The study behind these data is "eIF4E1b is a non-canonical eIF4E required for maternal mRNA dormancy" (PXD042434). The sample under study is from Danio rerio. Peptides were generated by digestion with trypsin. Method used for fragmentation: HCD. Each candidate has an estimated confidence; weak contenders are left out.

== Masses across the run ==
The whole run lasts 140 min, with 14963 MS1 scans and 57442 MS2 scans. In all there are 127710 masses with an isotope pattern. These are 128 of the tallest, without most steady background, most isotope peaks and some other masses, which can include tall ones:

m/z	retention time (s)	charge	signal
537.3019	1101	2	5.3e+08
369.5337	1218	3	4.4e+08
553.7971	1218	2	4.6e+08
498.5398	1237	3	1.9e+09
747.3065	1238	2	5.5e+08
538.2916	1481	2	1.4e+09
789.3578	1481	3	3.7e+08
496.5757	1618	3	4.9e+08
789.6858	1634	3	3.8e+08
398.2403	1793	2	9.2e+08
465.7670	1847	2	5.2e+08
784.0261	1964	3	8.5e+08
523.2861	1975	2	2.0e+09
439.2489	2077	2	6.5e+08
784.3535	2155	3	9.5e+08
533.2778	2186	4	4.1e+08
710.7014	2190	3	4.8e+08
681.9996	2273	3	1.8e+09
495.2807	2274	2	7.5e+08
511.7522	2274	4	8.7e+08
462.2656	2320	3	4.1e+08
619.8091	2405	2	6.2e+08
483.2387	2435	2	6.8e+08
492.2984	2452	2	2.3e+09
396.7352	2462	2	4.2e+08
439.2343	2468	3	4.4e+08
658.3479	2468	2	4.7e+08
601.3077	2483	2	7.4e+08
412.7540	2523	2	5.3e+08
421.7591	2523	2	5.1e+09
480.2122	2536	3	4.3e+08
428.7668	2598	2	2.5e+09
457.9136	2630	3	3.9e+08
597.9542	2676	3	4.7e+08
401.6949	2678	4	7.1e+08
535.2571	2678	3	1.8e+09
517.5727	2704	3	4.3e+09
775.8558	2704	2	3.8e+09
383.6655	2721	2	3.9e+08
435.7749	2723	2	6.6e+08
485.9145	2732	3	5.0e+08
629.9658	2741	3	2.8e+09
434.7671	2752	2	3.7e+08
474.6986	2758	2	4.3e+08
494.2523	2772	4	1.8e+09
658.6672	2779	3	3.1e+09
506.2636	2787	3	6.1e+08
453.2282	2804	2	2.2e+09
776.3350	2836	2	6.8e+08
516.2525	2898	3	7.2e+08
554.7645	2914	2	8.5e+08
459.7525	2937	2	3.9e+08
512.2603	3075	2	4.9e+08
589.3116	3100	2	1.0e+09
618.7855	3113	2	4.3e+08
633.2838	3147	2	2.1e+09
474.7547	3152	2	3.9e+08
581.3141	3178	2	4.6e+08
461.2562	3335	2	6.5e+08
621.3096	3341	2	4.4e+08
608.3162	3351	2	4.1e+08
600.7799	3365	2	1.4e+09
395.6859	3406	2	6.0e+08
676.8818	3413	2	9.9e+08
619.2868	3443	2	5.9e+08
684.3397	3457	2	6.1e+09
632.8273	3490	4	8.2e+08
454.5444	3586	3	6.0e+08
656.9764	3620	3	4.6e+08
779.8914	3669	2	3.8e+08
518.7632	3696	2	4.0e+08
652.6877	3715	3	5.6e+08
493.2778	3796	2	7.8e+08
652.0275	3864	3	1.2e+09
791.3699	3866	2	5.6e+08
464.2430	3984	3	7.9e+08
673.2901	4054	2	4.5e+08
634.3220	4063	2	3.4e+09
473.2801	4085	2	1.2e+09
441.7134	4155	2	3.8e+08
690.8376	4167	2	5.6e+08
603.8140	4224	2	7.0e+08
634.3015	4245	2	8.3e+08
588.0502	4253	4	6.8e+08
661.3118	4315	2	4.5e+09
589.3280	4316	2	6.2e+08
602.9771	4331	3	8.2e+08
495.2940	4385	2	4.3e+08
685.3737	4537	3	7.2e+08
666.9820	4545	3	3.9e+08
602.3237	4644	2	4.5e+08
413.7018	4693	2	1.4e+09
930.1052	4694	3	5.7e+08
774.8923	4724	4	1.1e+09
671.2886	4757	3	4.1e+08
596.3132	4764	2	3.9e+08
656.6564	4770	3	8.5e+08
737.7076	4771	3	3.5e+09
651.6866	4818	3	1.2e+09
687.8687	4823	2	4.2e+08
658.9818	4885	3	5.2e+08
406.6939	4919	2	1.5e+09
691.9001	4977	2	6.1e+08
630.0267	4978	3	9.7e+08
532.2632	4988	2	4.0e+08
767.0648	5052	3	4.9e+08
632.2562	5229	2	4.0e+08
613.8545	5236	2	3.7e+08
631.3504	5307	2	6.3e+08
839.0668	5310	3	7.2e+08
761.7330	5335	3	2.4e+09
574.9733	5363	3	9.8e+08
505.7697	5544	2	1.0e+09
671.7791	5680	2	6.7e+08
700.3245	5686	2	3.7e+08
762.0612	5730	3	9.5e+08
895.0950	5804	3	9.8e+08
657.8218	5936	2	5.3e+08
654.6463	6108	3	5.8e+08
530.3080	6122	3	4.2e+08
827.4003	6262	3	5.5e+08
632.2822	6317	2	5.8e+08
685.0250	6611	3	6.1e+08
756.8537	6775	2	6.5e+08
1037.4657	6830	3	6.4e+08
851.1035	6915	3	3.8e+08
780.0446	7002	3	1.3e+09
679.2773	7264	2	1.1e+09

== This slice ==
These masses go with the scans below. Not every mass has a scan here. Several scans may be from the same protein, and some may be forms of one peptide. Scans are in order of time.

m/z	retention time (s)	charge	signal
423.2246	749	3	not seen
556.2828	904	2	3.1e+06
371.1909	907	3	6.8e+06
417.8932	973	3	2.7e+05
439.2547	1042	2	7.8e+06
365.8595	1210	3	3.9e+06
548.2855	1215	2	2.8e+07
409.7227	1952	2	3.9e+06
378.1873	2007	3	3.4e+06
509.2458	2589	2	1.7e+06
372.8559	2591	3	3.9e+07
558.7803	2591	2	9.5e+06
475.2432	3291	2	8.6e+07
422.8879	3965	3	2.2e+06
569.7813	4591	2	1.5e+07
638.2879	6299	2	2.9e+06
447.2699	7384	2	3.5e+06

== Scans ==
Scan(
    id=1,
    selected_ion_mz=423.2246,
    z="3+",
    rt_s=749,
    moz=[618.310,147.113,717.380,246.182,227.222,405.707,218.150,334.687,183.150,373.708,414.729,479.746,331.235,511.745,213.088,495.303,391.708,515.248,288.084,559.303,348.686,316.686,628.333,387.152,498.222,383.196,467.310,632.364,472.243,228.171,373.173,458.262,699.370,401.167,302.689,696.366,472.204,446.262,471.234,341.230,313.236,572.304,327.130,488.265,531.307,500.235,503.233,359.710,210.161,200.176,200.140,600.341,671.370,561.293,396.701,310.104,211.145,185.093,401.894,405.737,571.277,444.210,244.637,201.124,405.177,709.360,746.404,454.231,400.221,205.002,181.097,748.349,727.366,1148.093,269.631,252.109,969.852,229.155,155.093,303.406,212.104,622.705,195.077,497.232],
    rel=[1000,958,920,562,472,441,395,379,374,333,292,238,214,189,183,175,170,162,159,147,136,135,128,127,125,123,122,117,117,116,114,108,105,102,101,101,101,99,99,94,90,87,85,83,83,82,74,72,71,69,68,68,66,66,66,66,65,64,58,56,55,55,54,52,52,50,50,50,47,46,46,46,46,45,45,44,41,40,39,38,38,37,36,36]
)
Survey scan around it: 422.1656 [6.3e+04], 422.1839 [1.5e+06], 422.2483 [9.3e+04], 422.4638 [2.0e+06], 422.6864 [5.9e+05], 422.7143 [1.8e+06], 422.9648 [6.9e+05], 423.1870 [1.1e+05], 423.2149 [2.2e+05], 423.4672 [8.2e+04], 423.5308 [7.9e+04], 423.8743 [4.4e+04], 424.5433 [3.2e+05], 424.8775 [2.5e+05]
Top hit: RAIM[Oxidation]AHNPDVK
Reliability: high, 99%
From: Ribosomal protein L4 (rpl4, Q7ZW95)
What each peak is: 147.113: y1; 228.171: y2-H2O; 229.155: y2-NH3; 244.637: b4^2+; 246.182: y2; 313.236: a3; 327.130: int NPD; 341.230: b3; 348.686: b6^2+; 396.701: b7-H2O^2+; 401.894: parent-CH4SO^3+; 405.707: b7^2+; 454.231: b8^2+; 458.262: y4; 471.234: b4-NH3; 488.265: b4; 495.303: b5-CH4SO; 503.233: b9-NH3^2+; 511.745: b9^2+; 531.307: a5; 559.303: b5; 572.304: y5; 632.364: b6-CH4SO; 696.366: b6; 709.360: y6; 746.404: b7-CH4SO

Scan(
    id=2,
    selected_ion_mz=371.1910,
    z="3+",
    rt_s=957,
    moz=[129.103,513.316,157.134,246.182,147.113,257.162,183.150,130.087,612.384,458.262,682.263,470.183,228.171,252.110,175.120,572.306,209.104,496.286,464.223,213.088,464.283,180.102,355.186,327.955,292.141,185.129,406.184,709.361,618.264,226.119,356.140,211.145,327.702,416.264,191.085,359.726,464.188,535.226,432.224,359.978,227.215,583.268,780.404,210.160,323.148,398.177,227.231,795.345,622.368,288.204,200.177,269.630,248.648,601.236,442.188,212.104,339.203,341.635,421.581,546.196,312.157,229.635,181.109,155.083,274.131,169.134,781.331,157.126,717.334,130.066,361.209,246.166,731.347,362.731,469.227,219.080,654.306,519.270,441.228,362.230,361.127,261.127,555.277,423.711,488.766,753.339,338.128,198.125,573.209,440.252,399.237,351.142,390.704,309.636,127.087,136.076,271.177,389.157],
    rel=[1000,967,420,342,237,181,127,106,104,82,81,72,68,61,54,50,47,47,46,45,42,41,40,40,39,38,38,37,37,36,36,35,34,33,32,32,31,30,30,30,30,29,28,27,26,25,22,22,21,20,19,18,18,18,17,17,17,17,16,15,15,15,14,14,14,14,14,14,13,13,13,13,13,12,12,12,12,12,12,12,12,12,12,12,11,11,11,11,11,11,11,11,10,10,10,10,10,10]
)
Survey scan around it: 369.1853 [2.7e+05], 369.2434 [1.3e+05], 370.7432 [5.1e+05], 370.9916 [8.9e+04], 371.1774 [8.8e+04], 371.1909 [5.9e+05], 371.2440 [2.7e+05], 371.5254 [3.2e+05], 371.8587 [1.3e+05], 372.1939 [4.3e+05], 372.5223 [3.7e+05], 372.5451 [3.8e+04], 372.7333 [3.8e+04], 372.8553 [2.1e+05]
Relative to scan 1, the neutral mass is about 156.10 Da lighter. Shared peaks include that scan's y1, y2, y4, y5 and y6. Shifted by that mass: scan 1's b3 to 185.129 (b2 here).
Top hit: AIM[Oxidation]AHNPDVK
Reliability: high, 99%
From: Ribosomal protein L4 (rpl4, Q7ZW95)
What each peak is: 129.103: y1-H2O; 130.087: y1-NH3; 147.113: y1; 157.134: a2; 181.109: y3^2+; 185.129: b2; 228.171: y2-H2O; 229.635: y4^2+; 246.182: y2; 312.157: int PDV; 323.148: int AHN; 339.203: b4-CH4SO; 355.186: y6^2+; 356.140: int M[Oxidation]AH; 361.209: y3; 390.704: y7^2+; 432.224: y8-CH4SO^2+; 440.252: y4-H2O; 458.262: y4; 464.188: int HNPD; 464.223: y8^2+; 469.227: int IM[Oxidation]AH; 470.183: int M[Oxidation]AHN; 555.277: y5-NH3; 572.306: y5; 654.306: b6; 709.361: y6; 780.404: y7

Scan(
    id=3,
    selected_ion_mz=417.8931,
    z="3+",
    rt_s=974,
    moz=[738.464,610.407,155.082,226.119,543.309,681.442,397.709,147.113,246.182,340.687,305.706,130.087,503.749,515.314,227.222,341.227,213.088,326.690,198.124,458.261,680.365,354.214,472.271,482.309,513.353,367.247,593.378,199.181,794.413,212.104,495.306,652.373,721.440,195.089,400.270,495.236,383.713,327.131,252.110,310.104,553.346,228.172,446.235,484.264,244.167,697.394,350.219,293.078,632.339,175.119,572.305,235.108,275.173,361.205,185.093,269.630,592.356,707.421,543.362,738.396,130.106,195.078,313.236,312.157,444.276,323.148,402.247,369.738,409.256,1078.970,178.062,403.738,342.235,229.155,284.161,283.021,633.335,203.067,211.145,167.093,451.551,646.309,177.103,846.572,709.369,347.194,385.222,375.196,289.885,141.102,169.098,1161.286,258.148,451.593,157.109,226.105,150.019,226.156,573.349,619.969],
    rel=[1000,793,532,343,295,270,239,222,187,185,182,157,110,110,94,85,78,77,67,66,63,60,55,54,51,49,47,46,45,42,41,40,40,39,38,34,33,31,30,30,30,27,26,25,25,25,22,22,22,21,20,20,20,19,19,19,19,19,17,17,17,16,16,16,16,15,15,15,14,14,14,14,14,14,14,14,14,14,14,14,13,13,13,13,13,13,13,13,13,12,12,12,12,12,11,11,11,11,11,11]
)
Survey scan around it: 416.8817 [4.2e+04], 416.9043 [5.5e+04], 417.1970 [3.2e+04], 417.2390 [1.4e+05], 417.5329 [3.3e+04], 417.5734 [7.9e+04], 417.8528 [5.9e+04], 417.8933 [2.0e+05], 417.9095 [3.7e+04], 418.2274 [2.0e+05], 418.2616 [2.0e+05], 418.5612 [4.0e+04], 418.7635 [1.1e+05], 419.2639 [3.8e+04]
Compared with scan 1, the neutral mass is about 15.99 Da lighter. Shared peaks include scan 1's b3, y1, y2, y4, y5 and y6. Shifted by that mass, divided by the ion's charge: scan 1's b4 to 472.271, b5 to 543.309, b6 to 680.365, b6^2+ to 340.687, b7^2+ to 397.709.
Top hit: RAIMAHNPDVK
Reliability: high, 99%
From: Ribosomal protein L4 (rpl4, Q7ZW95)
What each peak is: 130.087: y1-NH3; 147.113: y1; 228.172: y2-H2O; 229.155: y2-NH3; 246.182: y2; 312.157: int PDV; 313.236: a3; 323.148: int AHN; 327.131: int NPD; 340.687: b6^2+; 341.227: b3; 361.205: y3; 397.709: b7^2+; 444.276: a4; 446.235: b8^2+; 458.261: y4; 472.271: b4; 495.236: b9-NH3^2+; 503.749: b9^2+; 515.314: a5; 543.309: b5; 572.305: y5; 652.373: a6; 680.365: b6; 709.369: y6; 794.413: b7

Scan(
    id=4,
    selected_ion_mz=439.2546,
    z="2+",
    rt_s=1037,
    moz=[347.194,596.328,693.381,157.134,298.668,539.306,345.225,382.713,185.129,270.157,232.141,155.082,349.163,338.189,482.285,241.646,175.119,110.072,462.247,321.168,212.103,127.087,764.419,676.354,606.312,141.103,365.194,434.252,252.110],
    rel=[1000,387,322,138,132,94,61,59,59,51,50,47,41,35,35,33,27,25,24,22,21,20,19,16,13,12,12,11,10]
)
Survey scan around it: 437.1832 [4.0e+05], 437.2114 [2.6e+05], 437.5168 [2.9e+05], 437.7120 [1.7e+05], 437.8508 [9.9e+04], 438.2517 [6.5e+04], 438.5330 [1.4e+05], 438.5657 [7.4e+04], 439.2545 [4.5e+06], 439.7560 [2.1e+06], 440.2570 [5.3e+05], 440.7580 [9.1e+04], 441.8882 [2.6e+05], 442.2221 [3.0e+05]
Top hit: LAPGGHIGR
Reliability: high, 99%
From: Ribosomal protein L4 (rpl4, Q7ZW95)
What each peak is: 110.072: Imm-H; 127.087: int PG-CO; 155.082: int PG; 157.134: a2; 175.119: y1; 185.129: b2; 212.103: int PGG; 232.141: y2; 241.646: y4^2+; 252.110: int GGH; 270.157: y5^2+; 298.668: y6^2+; 345.225: y3; 347.194: y7^2+; 349.163: int PGGH; 365.194: int GGHI; 382.713: y8^2+; 462.247: int PGGHI; 482.285: y4; 539.306: y5; 596.328: y6; 676.354: y7-NH3; 693.381: y7; 764.419: y8

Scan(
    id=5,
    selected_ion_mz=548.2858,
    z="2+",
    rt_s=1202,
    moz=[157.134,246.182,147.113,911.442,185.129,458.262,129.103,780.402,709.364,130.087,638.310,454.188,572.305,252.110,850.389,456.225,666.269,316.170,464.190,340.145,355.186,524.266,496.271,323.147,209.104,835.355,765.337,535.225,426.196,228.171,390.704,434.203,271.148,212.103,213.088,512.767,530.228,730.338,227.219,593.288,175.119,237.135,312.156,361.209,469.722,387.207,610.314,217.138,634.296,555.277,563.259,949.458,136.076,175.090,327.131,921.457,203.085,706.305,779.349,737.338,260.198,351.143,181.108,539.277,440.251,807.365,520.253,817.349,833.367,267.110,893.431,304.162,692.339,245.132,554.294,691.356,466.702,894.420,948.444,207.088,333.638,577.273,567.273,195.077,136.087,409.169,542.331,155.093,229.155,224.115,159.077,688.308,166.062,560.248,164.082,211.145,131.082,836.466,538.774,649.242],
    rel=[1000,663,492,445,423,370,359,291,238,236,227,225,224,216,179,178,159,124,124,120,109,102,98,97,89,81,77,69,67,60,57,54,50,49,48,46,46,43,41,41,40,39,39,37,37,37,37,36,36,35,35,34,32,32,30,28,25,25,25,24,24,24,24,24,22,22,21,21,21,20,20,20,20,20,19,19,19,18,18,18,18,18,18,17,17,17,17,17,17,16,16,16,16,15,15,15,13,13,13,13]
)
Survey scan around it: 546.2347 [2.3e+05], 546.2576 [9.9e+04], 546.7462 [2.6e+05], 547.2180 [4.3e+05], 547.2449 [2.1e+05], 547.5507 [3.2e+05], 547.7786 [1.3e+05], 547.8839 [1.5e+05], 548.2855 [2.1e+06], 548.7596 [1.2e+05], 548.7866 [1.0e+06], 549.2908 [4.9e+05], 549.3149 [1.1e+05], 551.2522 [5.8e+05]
Compared with scan 2, this peptide measures about 15.99 Da lighter. Shared peaks include scan 2's y2, y3, y4, y5, y6, y6^2+, y7 and y7^2+. Moved by the same mass, divided by the ion's charge: that scan's b6 to 638.310, y8^2+ to 456.225.
Top hit: AIMAHNPDVK
Reliability: high, 99%
From: Ribosomal protein L4 (rpl4, Q7ZW95)
What each peak is: 129.103: y1-H2O; 130.087: y1-NH3; 147.113: y1; 157.134: a2; 175.090: int MA-CO; 181.108: int AH-CO; 185.129: b2; 203.085: int MA; 209.104: int AH; 212.103: int NP; 213.088: int PD; 217.138: int IM-CO; 224.115: int HN-CO; 228.171: y2-H2O; 229.155: y2-NH3; 245.132: int IM; 246.182: y2; 252.110: int HN; 312.156: int PDV; 316.170: b3; 323.147: int AHN; 327.131: int NPD; 340.145: int MAH; 355.186: y6^2+; 361.209: y3; 387.207: b4; 390.704: y7^2+; 426.196: int NPDV; 440.251: y4-H2O; 454.188: int MAHN; 456.225: y8^2+; 458.262: y4; 464.190: int HNPD; 496.271: a5; 512.767: y9^2+; 524.266: b5; 539.277: parent-H2O^2+; 554.294: y5-H2O; 555.277: y5-NH3; 572.305: y5; 610.314: a6; 638.310: b6; 691.356: y6-H2O; 692.339: y6-NH3; 709.364: y6; 780.402: y7; 833.367: b8-NH3; 850.389: b8; 893.431: y8-H2O; 894.420: y8-NH3; 911.442: y8; 921.457: a9; 949.458: b9

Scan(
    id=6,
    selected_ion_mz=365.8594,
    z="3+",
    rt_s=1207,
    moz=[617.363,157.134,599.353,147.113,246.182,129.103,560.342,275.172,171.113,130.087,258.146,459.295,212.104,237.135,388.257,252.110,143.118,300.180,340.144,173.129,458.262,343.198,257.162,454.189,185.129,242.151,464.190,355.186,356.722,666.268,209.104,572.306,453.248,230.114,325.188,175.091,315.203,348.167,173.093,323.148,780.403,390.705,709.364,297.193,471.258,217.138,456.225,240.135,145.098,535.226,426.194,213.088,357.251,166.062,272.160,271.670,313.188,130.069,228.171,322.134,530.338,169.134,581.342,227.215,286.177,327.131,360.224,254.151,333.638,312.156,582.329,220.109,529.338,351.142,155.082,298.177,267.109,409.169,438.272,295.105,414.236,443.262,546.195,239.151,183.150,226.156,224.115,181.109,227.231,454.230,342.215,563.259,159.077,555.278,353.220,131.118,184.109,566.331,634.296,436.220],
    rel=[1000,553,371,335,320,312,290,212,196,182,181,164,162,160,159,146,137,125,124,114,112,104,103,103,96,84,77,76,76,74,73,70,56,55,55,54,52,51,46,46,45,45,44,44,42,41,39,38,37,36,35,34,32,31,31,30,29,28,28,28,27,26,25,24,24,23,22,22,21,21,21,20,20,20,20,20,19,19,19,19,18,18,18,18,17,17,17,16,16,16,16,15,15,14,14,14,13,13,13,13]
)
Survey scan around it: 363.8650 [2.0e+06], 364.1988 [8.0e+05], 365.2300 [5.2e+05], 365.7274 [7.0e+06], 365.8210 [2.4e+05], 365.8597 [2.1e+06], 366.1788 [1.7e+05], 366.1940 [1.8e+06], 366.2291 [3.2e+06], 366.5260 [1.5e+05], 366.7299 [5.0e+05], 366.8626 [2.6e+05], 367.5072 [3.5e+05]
Same neutral mass as scan 5, in a different charge state and at about the same time. The peaks in common include scan 5's y2, y4, y5, y6, y6^2+, y7, y7^2+ and y8^2+.
Top hit: AIMAHNPDVK
Reliability: high, 99%
From: Ribosomal protein L4 (rpl4, Q7ZW95)
What each peak is: 129.103: y1-H2O; 130.087: y1-NH3; 147.113: y1; 157.134: a2; 181.109: y3^2+; 185.129: b2; 228.171: y2-H2O; 246.182: y2; 312.156: int PDV; 323.148: int AHN; 327.131: int NPD; 340.144: int MAH; 343.198: y3-H2O; 355.186: y6^2+; 390.705: y7^2+; 454.189: int MAHN; 456.225: y8^2+; 458.262: y4; 464.190: int HNPD; 555.278: y5-NH3; 572.306: y5; 709.364: y6; 780.403: y7
Another precursor seems to contribute: LGTALQK (2+, m/z 365.73): 171.113: b2; 272.160: b3; 275.172: y2; 388.257: y3; 459.295: y4; 560.342: y5; 617.363: y6

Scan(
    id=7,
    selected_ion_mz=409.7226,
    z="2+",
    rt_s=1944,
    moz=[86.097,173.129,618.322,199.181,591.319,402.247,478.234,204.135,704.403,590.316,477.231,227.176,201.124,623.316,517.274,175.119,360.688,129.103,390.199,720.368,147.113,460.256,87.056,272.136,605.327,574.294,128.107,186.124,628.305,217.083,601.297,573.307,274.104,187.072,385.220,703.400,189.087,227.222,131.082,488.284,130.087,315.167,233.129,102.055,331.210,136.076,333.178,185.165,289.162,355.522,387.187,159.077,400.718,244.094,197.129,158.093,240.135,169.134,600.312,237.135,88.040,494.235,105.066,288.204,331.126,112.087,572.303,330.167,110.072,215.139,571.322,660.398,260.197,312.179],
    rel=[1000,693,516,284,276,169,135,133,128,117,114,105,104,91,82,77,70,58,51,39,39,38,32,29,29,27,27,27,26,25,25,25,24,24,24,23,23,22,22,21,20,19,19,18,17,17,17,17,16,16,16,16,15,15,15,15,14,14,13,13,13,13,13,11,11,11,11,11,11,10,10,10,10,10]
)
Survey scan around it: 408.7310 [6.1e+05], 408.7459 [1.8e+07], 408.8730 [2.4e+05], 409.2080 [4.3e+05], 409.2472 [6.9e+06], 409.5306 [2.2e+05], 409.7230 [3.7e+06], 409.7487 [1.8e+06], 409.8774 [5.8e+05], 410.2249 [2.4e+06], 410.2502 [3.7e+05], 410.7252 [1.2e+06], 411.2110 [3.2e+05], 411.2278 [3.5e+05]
Top hit: SITDLNR
Reliability: high, 99%
From: Ribosomal protein L4 (rpl4, Q7ZW95)
What each peak is: 86.097: Imm-L/I; 87.056: Imm-N; 88.040: Imm-D; 112.087: Imm-R-NH3; 158.093: y1-NH3; 173.129: a2; 175.119: y1; 189.087: int TD-CO; 197.129: int IT-H2O; 201.124: b2; 215.139: int IT; 217.083: int TD; 272.136: y2-NH3; 289.162: y2; 330.167: int ITD; 385.220: y3-NH3; 400.718: parent-H2O^2+; 402.247: y3; 517.274: y4; 600.312: y5-H2O; 601.297: y5-NH3; 618.322: y5

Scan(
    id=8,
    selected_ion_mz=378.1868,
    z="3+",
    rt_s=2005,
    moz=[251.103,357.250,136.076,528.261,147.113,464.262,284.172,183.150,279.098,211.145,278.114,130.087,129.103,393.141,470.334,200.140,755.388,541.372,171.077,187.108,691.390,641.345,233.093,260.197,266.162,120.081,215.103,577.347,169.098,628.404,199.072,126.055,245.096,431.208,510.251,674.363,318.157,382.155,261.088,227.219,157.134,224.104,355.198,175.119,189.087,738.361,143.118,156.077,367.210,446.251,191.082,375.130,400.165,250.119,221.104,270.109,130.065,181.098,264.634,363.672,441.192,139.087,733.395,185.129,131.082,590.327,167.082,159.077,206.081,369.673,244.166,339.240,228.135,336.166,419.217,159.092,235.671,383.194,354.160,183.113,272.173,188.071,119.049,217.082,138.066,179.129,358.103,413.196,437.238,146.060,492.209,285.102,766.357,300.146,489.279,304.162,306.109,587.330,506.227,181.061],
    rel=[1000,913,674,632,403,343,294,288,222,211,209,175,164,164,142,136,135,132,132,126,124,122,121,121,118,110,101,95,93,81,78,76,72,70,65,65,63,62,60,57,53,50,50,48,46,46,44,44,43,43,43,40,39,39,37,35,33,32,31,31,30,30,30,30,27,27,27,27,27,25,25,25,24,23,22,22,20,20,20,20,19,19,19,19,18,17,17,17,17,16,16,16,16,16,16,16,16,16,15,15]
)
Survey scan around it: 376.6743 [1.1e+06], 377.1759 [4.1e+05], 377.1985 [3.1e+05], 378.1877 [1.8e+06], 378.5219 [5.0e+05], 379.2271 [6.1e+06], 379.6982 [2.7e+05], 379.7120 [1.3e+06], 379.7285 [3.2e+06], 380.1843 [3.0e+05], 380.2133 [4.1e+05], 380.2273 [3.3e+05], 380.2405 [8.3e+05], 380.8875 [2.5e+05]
Top hit: VDYNLPM[Oxidation]HK
Reliability: high, 99%
From: Ribosomal protein L4 (rpl4, Q7ZW95)
What each peak is: 129.103: y1-H2O; 130.087: y1-NH3; 136.076: Imm-Y; 147.113: y1; 187.108: a2; 215.103: b2; 264.634: y4^2+; 266.162: y2-H2O; 284.172: y2; 367.210: y3-CH4SO; 382.155: int PM[Oxidation]H; 393.141: int DYN; 413.196: y3-H2O; 431.208: y3; 464.262: y4-CH4SO; 492.209: b4; 506.227: int DYNL; 510.251: y4-H2O; 528.261: y4; 577.347: y5-CH4SO; 641.345: y5; 691.390: y6-CH4SO; 738.361: y6-NH3; 755.388: y6

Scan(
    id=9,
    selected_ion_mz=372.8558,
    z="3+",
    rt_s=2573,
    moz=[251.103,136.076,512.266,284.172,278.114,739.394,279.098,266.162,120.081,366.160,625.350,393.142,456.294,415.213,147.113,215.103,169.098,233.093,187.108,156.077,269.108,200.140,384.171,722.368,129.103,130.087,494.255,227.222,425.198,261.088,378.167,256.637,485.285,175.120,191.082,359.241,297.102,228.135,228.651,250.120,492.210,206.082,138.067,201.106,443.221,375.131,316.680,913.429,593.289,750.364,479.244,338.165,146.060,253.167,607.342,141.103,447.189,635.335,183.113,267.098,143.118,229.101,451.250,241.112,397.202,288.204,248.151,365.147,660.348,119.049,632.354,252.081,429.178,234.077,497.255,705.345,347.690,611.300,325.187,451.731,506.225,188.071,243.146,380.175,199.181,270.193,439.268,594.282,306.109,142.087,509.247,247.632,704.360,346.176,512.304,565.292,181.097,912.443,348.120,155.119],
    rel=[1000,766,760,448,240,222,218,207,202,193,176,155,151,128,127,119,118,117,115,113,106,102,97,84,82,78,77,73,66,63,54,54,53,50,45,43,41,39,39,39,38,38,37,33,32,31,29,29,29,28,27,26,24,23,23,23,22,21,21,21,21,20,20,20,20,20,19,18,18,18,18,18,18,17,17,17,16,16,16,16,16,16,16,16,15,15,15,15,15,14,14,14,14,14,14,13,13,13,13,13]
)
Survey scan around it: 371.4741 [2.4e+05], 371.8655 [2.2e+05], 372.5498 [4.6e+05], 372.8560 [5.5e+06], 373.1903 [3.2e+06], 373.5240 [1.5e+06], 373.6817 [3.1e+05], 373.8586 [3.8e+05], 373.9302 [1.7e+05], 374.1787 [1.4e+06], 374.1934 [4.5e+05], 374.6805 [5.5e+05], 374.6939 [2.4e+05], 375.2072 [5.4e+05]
Against scan 8, this peptide measures about 15.99 Da lighter. Recurring here: that scan's b2, b4, y1 and y2. Shifted by that mass, divided by the ion's charge: that scan's y3 to 415.213, y4 to 512.266, y4^2+ to 256.637, y5 to 625.350, y6 to 739.394.
Top hit: VDYNLPMHK
Reliability: high, 99%
From: Ribosomal protein L4 (rpl4, Q7ZW95)
What each peak is: 129.103: y1-H2O; 130.087: y1-NH3; 136.076: Imm-Y; 147.113: y1; 187.108: a2; 200.140: int NL-CO; 201.106: int PM-CO; 215.103: b2; 228.135: int NL; 229.101: int PM; 241.112: int MH-CO; 250.120: int YN-CO; 251.103: int DY-CO; 256.637: y4^2+; 266.162: y2-H2O; 269.108: int MH; 278.114: int YN; 279.098: int DY; 284.172: y2; 325.187: int NLP; 366.160: int PMH; 378.167: b3; 393.142: int DYN; 397.202: y3-H2O; 415.213: y3; 443.221: y7-NH3^2+; 451.731: y7^2+; 479.244: int LPMH; 492.210: b4; 494.255: y4-H2O; 506.225: int DYNL; 509.247: y8^2+; 512.266: y4; 625.350: y5; 722.368: y6-NH3; 739.394: y6

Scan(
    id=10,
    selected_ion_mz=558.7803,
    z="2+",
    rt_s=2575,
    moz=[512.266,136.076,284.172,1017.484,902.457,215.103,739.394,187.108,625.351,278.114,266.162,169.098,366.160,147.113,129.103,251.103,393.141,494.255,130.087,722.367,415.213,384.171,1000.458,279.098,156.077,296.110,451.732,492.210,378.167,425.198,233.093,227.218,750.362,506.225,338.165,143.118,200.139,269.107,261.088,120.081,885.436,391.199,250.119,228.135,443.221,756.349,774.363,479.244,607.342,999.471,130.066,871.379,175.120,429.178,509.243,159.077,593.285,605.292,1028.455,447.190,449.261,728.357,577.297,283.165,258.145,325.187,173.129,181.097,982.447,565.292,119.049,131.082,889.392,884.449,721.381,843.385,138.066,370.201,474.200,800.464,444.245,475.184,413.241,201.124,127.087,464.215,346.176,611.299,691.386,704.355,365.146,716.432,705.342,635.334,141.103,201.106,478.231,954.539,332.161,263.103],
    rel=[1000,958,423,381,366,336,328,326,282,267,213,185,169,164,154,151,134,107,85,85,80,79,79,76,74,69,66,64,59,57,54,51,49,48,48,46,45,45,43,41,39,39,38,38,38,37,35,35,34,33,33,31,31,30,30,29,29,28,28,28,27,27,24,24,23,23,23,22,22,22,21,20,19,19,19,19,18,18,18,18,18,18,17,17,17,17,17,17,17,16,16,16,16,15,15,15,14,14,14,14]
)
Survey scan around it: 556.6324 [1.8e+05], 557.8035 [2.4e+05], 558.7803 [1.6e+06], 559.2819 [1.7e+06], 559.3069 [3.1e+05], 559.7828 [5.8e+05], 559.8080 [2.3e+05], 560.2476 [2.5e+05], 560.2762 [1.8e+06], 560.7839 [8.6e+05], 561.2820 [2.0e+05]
The same neutral mass as scan 9, at another charge and at about the same time. Recurring here: scan 9's y1, y2, y3, y4, y5, y6, y7^2+ and y8^2+.
Top hit: VDYNLPMHK
Reliability: high, 99%
From: Ribosomal protein L4 (rpl4, Q7ZW95)
What each peak is: 129.103: y1-H2O; 130.087: y1-NH3; 136.076: Imm-Y; 147.113: y1; 187.108: a2; 200.139: int NL-CO; 215.103: b2; 228.135: int NL; 250.119: int YN-CO; 251.103: int DY-CO; 266.162: y2-H2O; 269.107: int MH; 278.114: int YN; 279.098: int DY; 284.172: y2; 325.187: int NLP; 366.160: int PMH; 370.201: y6^2+; 378.167: b3; 391.199: int YNL; 393.141: int DYN; 415.213: y3; 443.221: y7-NH3^2+; 451.732: y7^2+; 464.215: a4; 474.200: b4-H2O; 475.184: b4-NH3; 479.244: int LPMH; 492.210: b4; 494.255: y4-H2O; 506.225: int DYNL; 509.243: y8^2+; 512.266: y4; 577.297: a5; 605.292: b5; 625.351: y5; 722.367: y6-NH3; 739.394: y6; 885.436: y7-NH3; 902.457: y7; 999.471: y8-H2O; 1000.458: y8-NH3; 1017.484: y8

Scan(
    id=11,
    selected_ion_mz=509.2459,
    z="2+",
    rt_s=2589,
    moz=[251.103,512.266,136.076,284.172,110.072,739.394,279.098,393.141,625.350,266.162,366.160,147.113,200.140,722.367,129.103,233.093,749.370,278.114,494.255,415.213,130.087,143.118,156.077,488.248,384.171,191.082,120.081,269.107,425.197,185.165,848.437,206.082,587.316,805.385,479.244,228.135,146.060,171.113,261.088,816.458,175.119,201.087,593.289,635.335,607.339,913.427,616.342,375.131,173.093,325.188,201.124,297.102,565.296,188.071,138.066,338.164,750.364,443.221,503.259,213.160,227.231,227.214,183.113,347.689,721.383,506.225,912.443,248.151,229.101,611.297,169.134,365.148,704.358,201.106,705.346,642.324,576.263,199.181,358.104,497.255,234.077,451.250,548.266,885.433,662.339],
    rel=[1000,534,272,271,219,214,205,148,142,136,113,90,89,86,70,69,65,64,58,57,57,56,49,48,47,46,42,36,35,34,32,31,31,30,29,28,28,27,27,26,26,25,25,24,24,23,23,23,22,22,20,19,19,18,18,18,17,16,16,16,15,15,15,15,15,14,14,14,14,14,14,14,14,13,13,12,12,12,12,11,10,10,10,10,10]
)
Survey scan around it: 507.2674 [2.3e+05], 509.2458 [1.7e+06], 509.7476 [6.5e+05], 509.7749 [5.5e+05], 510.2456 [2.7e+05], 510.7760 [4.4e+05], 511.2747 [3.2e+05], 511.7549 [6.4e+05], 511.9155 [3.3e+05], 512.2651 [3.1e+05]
Compared with scan 9, the neutral mass is about 99.07 Da lighter. The peaks in common include that scan's y1, y2, y3, y4, y5 and y6. Moved by the same mass: that scan's b3 to 279.098 (b2 here), b4 to 393.141 (b3 here).
Top hit: DYNLPMHK
Reliability: high, 99%
From: Ribosomal protein L4 (rpl4, Q7ZW95)
What each peak is: 110.072: Imm-H; 129.103: y1-H2O; 130.087: y1-NH3; 136.076: Imm-Y; 147.113: y1; 200.140: int NL-CO; 201.106: int PM-CO; 228.135: int NL; 229.101: int PM; 251.103: a2; 261.088: b2-H2O; 266.162: y2-H2O; 269.107: int MH; 278.114: int YN; 279.098: b2; 284.172: y2; 325.188: int NLP; 365.148: a3; 366.160: int PMH; 375.131: b3-H2O; 393.141: b3; 415.213: y3; 443.221: y7-NH3^2+; 479.244: int LPMH; 488.248: int YNLP; 494.255: y4-H2O; 506.225: b4; 512.266: y4; 625.350: y5; 722.367: y6-NH3; 739.394: y6; 885.433: y7-NH3

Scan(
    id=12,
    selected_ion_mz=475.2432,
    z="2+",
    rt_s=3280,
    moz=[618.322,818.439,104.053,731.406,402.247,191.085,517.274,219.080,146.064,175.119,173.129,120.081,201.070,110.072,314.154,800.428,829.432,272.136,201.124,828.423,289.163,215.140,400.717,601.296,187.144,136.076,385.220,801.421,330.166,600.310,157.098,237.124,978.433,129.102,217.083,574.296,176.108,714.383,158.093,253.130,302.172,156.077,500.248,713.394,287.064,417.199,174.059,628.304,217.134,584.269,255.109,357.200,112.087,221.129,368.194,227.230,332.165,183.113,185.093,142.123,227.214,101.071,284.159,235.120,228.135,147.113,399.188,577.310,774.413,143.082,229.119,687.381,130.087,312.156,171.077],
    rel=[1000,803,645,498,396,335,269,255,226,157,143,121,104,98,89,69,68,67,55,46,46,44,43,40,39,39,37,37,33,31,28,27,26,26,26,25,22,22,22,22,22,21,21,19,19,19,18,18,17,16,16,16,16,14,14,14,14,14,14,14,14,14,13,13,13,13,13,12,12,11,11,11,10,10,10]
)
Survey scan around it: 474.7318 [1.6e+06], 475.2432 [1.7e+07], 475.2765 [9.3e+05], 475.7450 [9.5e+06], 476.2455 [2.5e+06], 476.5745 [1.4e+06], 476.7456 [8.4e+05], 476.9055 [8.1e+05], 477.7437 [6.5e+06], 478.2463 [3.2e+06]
Compared with scan 7, the neutral mass is about 131.04 Da heavier. Recurring here: that scan's y1, y2, y3, y4 and y5. Shifted by that mass: scan 7's b2 to 332.165 (b3 here).
Top hit: MSITDLNR
Reliability: high, 99%
From: Ribosomal protein L4 (rpl4, Q7ZW95)
What each peak is: 104.053: Imm-M; 112.087: Imm-R-NH3; 158.093: y1-NH3; 173.129: int SI-CO; 175.119: y1; 183.113: int SI-H2O; 187.144: int IT-CO; 191.085: a2; 201.070: b2-H2O; 201.124: int SI; 215.140: int IT; 217.083: int TD; 219.080: b2; 228.135: int LN; 229.119: int DL; 272.136: y2-NH3; 284.159: int SIT-H2O; 289.163: y2; 302.172: int SIT; 312.156: int ITD-H2O; 314.154: b3-H2O; 330.166: int ITD; 332.165: b3; 357.200: y6-H2O^2+; 385.220: y3-NH3; 400.717: y7-H2O^2+; 402.247: y3; 417.199: int SITD; 500.248: y4-NH3; 517.274: y4; 600.310: y5-H2O; 601.296: y5-NH3; 618.322: y5; 713.394: y6-H2O; 714.383: y6-NH3; 731.406: y6; 800.428: y7-H2O; 818.439: y7

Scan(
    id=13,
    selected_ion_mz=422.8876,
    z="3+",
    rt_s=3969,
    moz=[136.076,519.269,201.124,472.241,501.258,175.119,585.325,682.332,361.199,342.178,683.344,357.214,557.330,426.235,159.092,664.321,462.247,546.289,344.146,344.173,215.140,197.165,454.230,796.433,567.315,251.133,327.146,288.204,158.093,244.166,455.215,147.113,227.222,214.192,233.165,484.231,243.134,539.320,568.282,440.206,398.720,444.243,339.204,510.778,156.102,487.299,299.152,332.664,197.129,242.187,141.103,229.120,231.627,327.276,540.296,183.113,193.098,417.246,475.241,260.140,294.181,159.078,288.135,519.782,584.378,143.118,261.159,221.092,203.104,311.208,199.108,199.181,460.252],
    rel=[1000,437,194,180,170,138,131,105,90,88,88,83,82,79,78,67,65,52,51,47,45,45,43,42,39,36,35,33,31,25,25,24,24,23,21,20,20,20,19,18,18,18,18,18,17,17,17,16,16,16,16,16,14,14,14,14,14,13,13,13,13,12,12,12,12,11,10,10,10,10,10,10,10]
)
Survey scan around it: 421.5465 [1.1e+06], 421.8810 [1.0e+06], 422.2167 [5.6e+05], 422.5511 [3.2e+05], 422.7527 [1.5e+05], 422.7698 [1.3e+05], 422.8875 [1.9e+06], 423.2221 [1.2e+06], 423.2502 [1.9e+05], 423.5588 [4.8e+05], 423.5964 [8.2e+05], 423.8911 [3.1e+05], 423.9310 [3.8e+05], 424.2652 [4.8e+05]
Top hit: KLDDLYGTWR
Reliability: high, 99%
From: Ribosomal protein L4 (rpl4, Q7ZW95)
What each peak is: 136.076: Imm-Y; 158.093: y1-NH3; 159.078: int GT; 159.092: Imm-W; 175.119: y1; 193.098: int YG-CO; 214.192: a2; 221.092: int YG; 231.627: y3^2+; 242.187: b2; 251.133: y4-H2O^2+; 260.140: y4^2+; 288.135: int TW; 332.664: y5-H2O^2+; 339.204: b3-H2O; 344.146: int LDD; 344.173: y2-NH3; 357.214: b3; 361.199: y2; 444.243: a4; 454.230: b4-H2O; 455.215: b4-NH3; 462.247: y3; 472.241: b4; 501.258: y4-H2O; 519.269: y4; 557.330: a5; 567.315: b5-H2O; 585.325: b5; 664.321: y5-H2O; 682.332: y5
Another precursor seems to contribute: DIEIIHEELR (3+, m/z 422.90): 229.120: b2; 288.204: y2; 417.246: y3; 546.289: y4; 683.344: y5; 796.433: y6

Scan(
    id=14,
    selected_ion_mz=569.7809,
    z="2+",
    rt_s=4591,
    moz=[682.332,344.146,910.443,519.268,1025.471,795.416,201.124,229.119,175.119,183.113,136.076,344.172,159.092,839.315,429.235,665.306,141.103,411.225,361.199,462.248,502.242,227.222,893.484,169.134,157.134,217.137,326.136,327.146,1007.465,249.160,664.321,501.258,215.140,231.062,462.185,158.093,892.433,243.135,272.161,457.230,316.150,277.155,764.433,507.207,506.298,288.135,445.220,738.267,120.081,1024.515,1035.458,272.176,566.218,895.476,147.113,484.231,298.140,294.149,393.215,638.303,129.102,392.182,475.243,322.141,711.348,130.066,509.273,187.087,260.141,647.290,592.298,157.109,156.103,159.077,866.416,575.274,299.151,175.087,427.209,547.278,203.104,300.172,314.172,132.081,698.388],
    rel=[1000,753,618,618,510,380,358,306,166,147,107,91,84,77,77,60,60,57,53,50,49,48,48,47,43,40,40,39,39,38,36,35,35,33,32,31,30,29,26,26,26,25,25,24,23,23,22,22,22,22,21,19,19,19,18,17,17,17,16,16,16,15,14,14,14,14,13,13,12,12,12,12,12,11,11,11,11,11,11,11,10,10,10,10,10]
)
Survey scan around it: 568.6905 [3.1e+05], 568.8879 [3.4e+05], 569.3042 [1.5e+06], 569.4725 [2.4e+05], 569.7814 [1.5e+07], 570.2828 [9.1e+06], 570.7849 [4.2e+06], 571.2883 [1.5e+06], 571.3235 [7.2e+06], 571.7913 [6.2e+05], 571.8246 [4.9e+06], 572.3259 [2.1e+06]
Compared with scan 13, this peptide measures about 128.09 Da lighter. Recurring here: that scan's y1, y2, y3, y4, y4^2+ and y5. Moved by the same mass: that scan's b3 to 229.119 (b2 here), b4 to 344.146 (b3 here), b5 to 457.230 (b4 here).
Top hit: LDDLYGTWR
Reliability: high, 99%
From: Ribosomal protein L4 (rpl4, Q7ZW95)
What each peak is: 136.076: Imm-Y; 157.109: y1-H2O; 158.093: y1-NH3; 159.077: int GT; 159.092: Imm-W; 175.119: y1; 201.124: a2; 229.119: b2; 231.062: int DD; 249.160: int LY-CO; 260.141: y4^2+; 277.155: int LY; 288.135: int TW; 316.150: a3; 322.141: int YGT; 326.136: b3-H2O; 344.146: b3; 344.172: y2-NH3; 361.199: y2; 392.182: int DLY; 429.235: a4; 445.220: y3-NH3; 457.230: b4; 462.248: y3; 501.258: y4-H2O; 502.242: y4-NH3; 507.207: int DDLY; 519.268: y4; 664.321: y5-H2O; 665.306: y5-NH3; 682.332: y5; 795.416: y6; 892.433: y7-H2O; 910.443: y7; 1007.465: y8-H2O; 1025.471: y8

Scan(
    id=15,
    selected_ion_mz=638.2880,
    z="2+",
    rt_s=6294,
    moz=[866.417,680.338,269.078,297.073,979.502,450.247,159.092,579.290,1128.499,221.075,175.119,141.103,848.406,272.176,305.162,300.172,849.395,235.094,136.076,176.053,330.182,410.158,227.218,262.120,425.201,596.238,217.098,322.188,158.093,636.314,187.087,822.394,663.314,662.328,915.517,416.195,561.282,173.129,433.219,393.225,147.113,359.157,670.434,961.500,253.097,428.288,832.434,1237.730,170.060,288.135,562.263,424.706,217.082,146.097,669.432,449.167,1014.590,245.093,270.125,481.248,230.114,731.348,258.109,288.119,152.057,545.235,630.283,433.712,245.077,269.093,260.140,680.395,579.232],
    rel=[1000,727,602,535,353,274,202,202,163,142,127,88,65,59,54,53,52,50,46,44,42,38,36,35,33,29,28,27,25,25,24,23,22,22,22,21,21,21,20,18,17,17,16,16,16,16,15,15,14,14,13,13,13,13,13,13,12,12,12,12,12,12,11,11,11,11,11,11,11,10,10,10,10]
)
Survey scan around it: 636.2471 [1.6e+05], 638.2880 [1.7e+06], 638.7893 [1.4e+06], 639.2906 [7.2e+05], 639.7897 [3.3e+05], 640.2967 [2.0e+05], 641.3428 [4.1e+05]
Top hit: FC[+45.9877]IWTEGAFR
Reliability: fairly high, 90%
From: Ribosomal protein L4 (rpl4, Q7ZW95)
What each peak is: 158.093: y1-NH3; 159.092: Imm-W; 175.119: y1; 258.109: int EGA; 260.140: int WT-CO; 269.078: a2; 270.125: int WT-H2O; 272.176: int IW-CO; 288.119: int TEG; 288.135: int WT; 297.073: b2; 300.172: int IW; 305.162: y2-NH3; 322.188: y2; 359.157: int TEGA; 393.225: y3; 410.158: b3; 424.706: y7-H2O^2+; 425.201: y7-NH3^2+; 433.219: y4-NH3; 433.712: y7^2+; 449.167: int C[+45.9877]IW; 450.247: y4; 481.248: y8-H2O^2+; 561.282: y5-H2O; 562.263: y5-NH3; 579.290: y5; 596.238: b4; 662.328: y6-H2O; 663.314: y6-NH3; 680.338: y6; 848.406: y7-H2O; 849.395: y7-NH3; 866.417: y7; 961.500: y8-H2O; 979.502: y8; 1128.499: y9

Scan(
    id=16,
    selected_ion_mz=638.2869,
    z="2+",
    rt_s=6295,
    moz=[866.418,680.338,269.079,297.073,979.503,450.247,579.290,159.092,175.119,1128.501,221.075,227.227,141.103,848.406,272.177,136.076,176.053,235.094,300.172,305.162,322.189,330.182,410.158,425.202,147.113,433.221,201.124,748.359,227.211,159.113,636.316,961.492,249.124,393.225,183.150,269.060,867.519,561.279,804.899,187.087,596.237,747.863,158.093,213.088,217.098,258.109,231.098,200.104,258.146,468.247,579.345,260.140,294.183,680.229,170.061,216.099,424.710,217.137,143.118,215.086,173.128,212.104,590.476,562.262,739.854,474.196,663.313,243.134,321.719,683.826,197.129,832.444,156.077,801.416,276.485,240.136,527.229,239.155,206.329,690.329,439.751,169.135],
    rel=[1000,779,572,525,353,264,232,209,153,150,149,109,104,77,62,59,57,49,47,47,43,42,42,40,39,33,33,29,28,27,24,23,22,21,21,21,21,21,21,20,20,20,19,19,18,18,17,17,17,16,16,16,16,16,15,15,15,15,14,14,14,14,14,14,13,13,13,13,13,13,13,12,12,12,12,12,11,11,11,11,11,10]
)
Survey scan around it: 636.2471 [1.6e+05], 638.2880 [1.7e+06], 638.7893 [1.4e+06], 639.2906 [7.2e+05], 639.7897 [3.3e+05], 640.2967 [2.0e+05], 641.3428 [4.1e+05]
The same precursor as scan 15 and at about the same time. Shared peaks include that scan's y2, y3, y4, y5, y6, y7, y8 and y9.
Top hit: FC[+45.9877]IWTEGAFR
Reliability: fairly high, 90%
From: Ribosomal protein L4 (rpl4, Q7ZW95)
What each peak is: 158.093: y1-NH3; 159.092: Imm-W; 175.119: y1; 213.088: int TE-H2O; 231.098: int TE; 258.109: int EGA; 269.079: a2; 272.177: int IW-CO; 297.073: b2; 300.172: int IW; 305.162: y2-NH3; 322.189: y2; 393.225: y3; 410.158: b3; 424.710: y7-H2O^2+; 425.202: y7-NH3^2+; 433.221: y4-NH3; 450.247: y4; 474.196: int WTEG; 561.279: y5-H2O; 562.262: y5-NH3; 579.290: y5; 596.237: b4; 663.313: y6-NH3; 680.338: y6; 848.406: y7-H2O; 866.418: y7; 961.492: y8-H2O; 979.503: y8; 1128.501: y9

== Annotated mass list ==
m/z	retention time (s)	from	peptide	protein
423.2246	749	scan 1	RAIM[Oxidation]AHNPDVK	rpl4
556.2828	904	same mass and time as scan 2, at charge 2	AIM[Oxidation]AHNPDVK	rpl4
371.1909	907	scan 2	AIM[Oxidation]AHNPDVK	rpl4
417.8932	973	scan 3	RAIMAHNPDVK	rpl4
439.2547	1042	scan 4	LAPGGHIGR	rpl4
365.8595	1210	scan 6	AIMAHNPDVK	rpl4
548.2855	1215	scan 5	AIMAHNPDVK	rpl4
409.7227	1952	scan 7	SITDLNR	rpl4
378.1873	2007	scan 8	VDYNLPM[Oxidation]HK	rpl4
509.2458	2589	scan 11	DYNLPMHK	rpl4
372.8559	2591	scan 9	VDYNLPMHK	rpl4
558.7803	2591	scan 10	VDYNLPMHK	rpl4
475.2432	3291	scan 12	MSITDLNR	rpl4
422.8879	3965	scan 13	KLDDLYGTWR	rpl4
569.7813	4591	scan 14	LDDLYGTWR	rpl4
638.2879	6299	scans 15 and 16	FC[+45.9877]IWTEGAFR	rpl4
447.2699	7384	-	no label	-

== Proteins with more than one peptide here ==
- Scans 1, 2, 3, 4, 5, 6, 7, 8, 9, 10, 11, 12, 13, 14, 15 and 16: 10 peptides of Ribosomal protein L4 (rpl4, Q7ZW95). These scans cover residues 240-268, 275-291 and 338-348 of its 375 residues.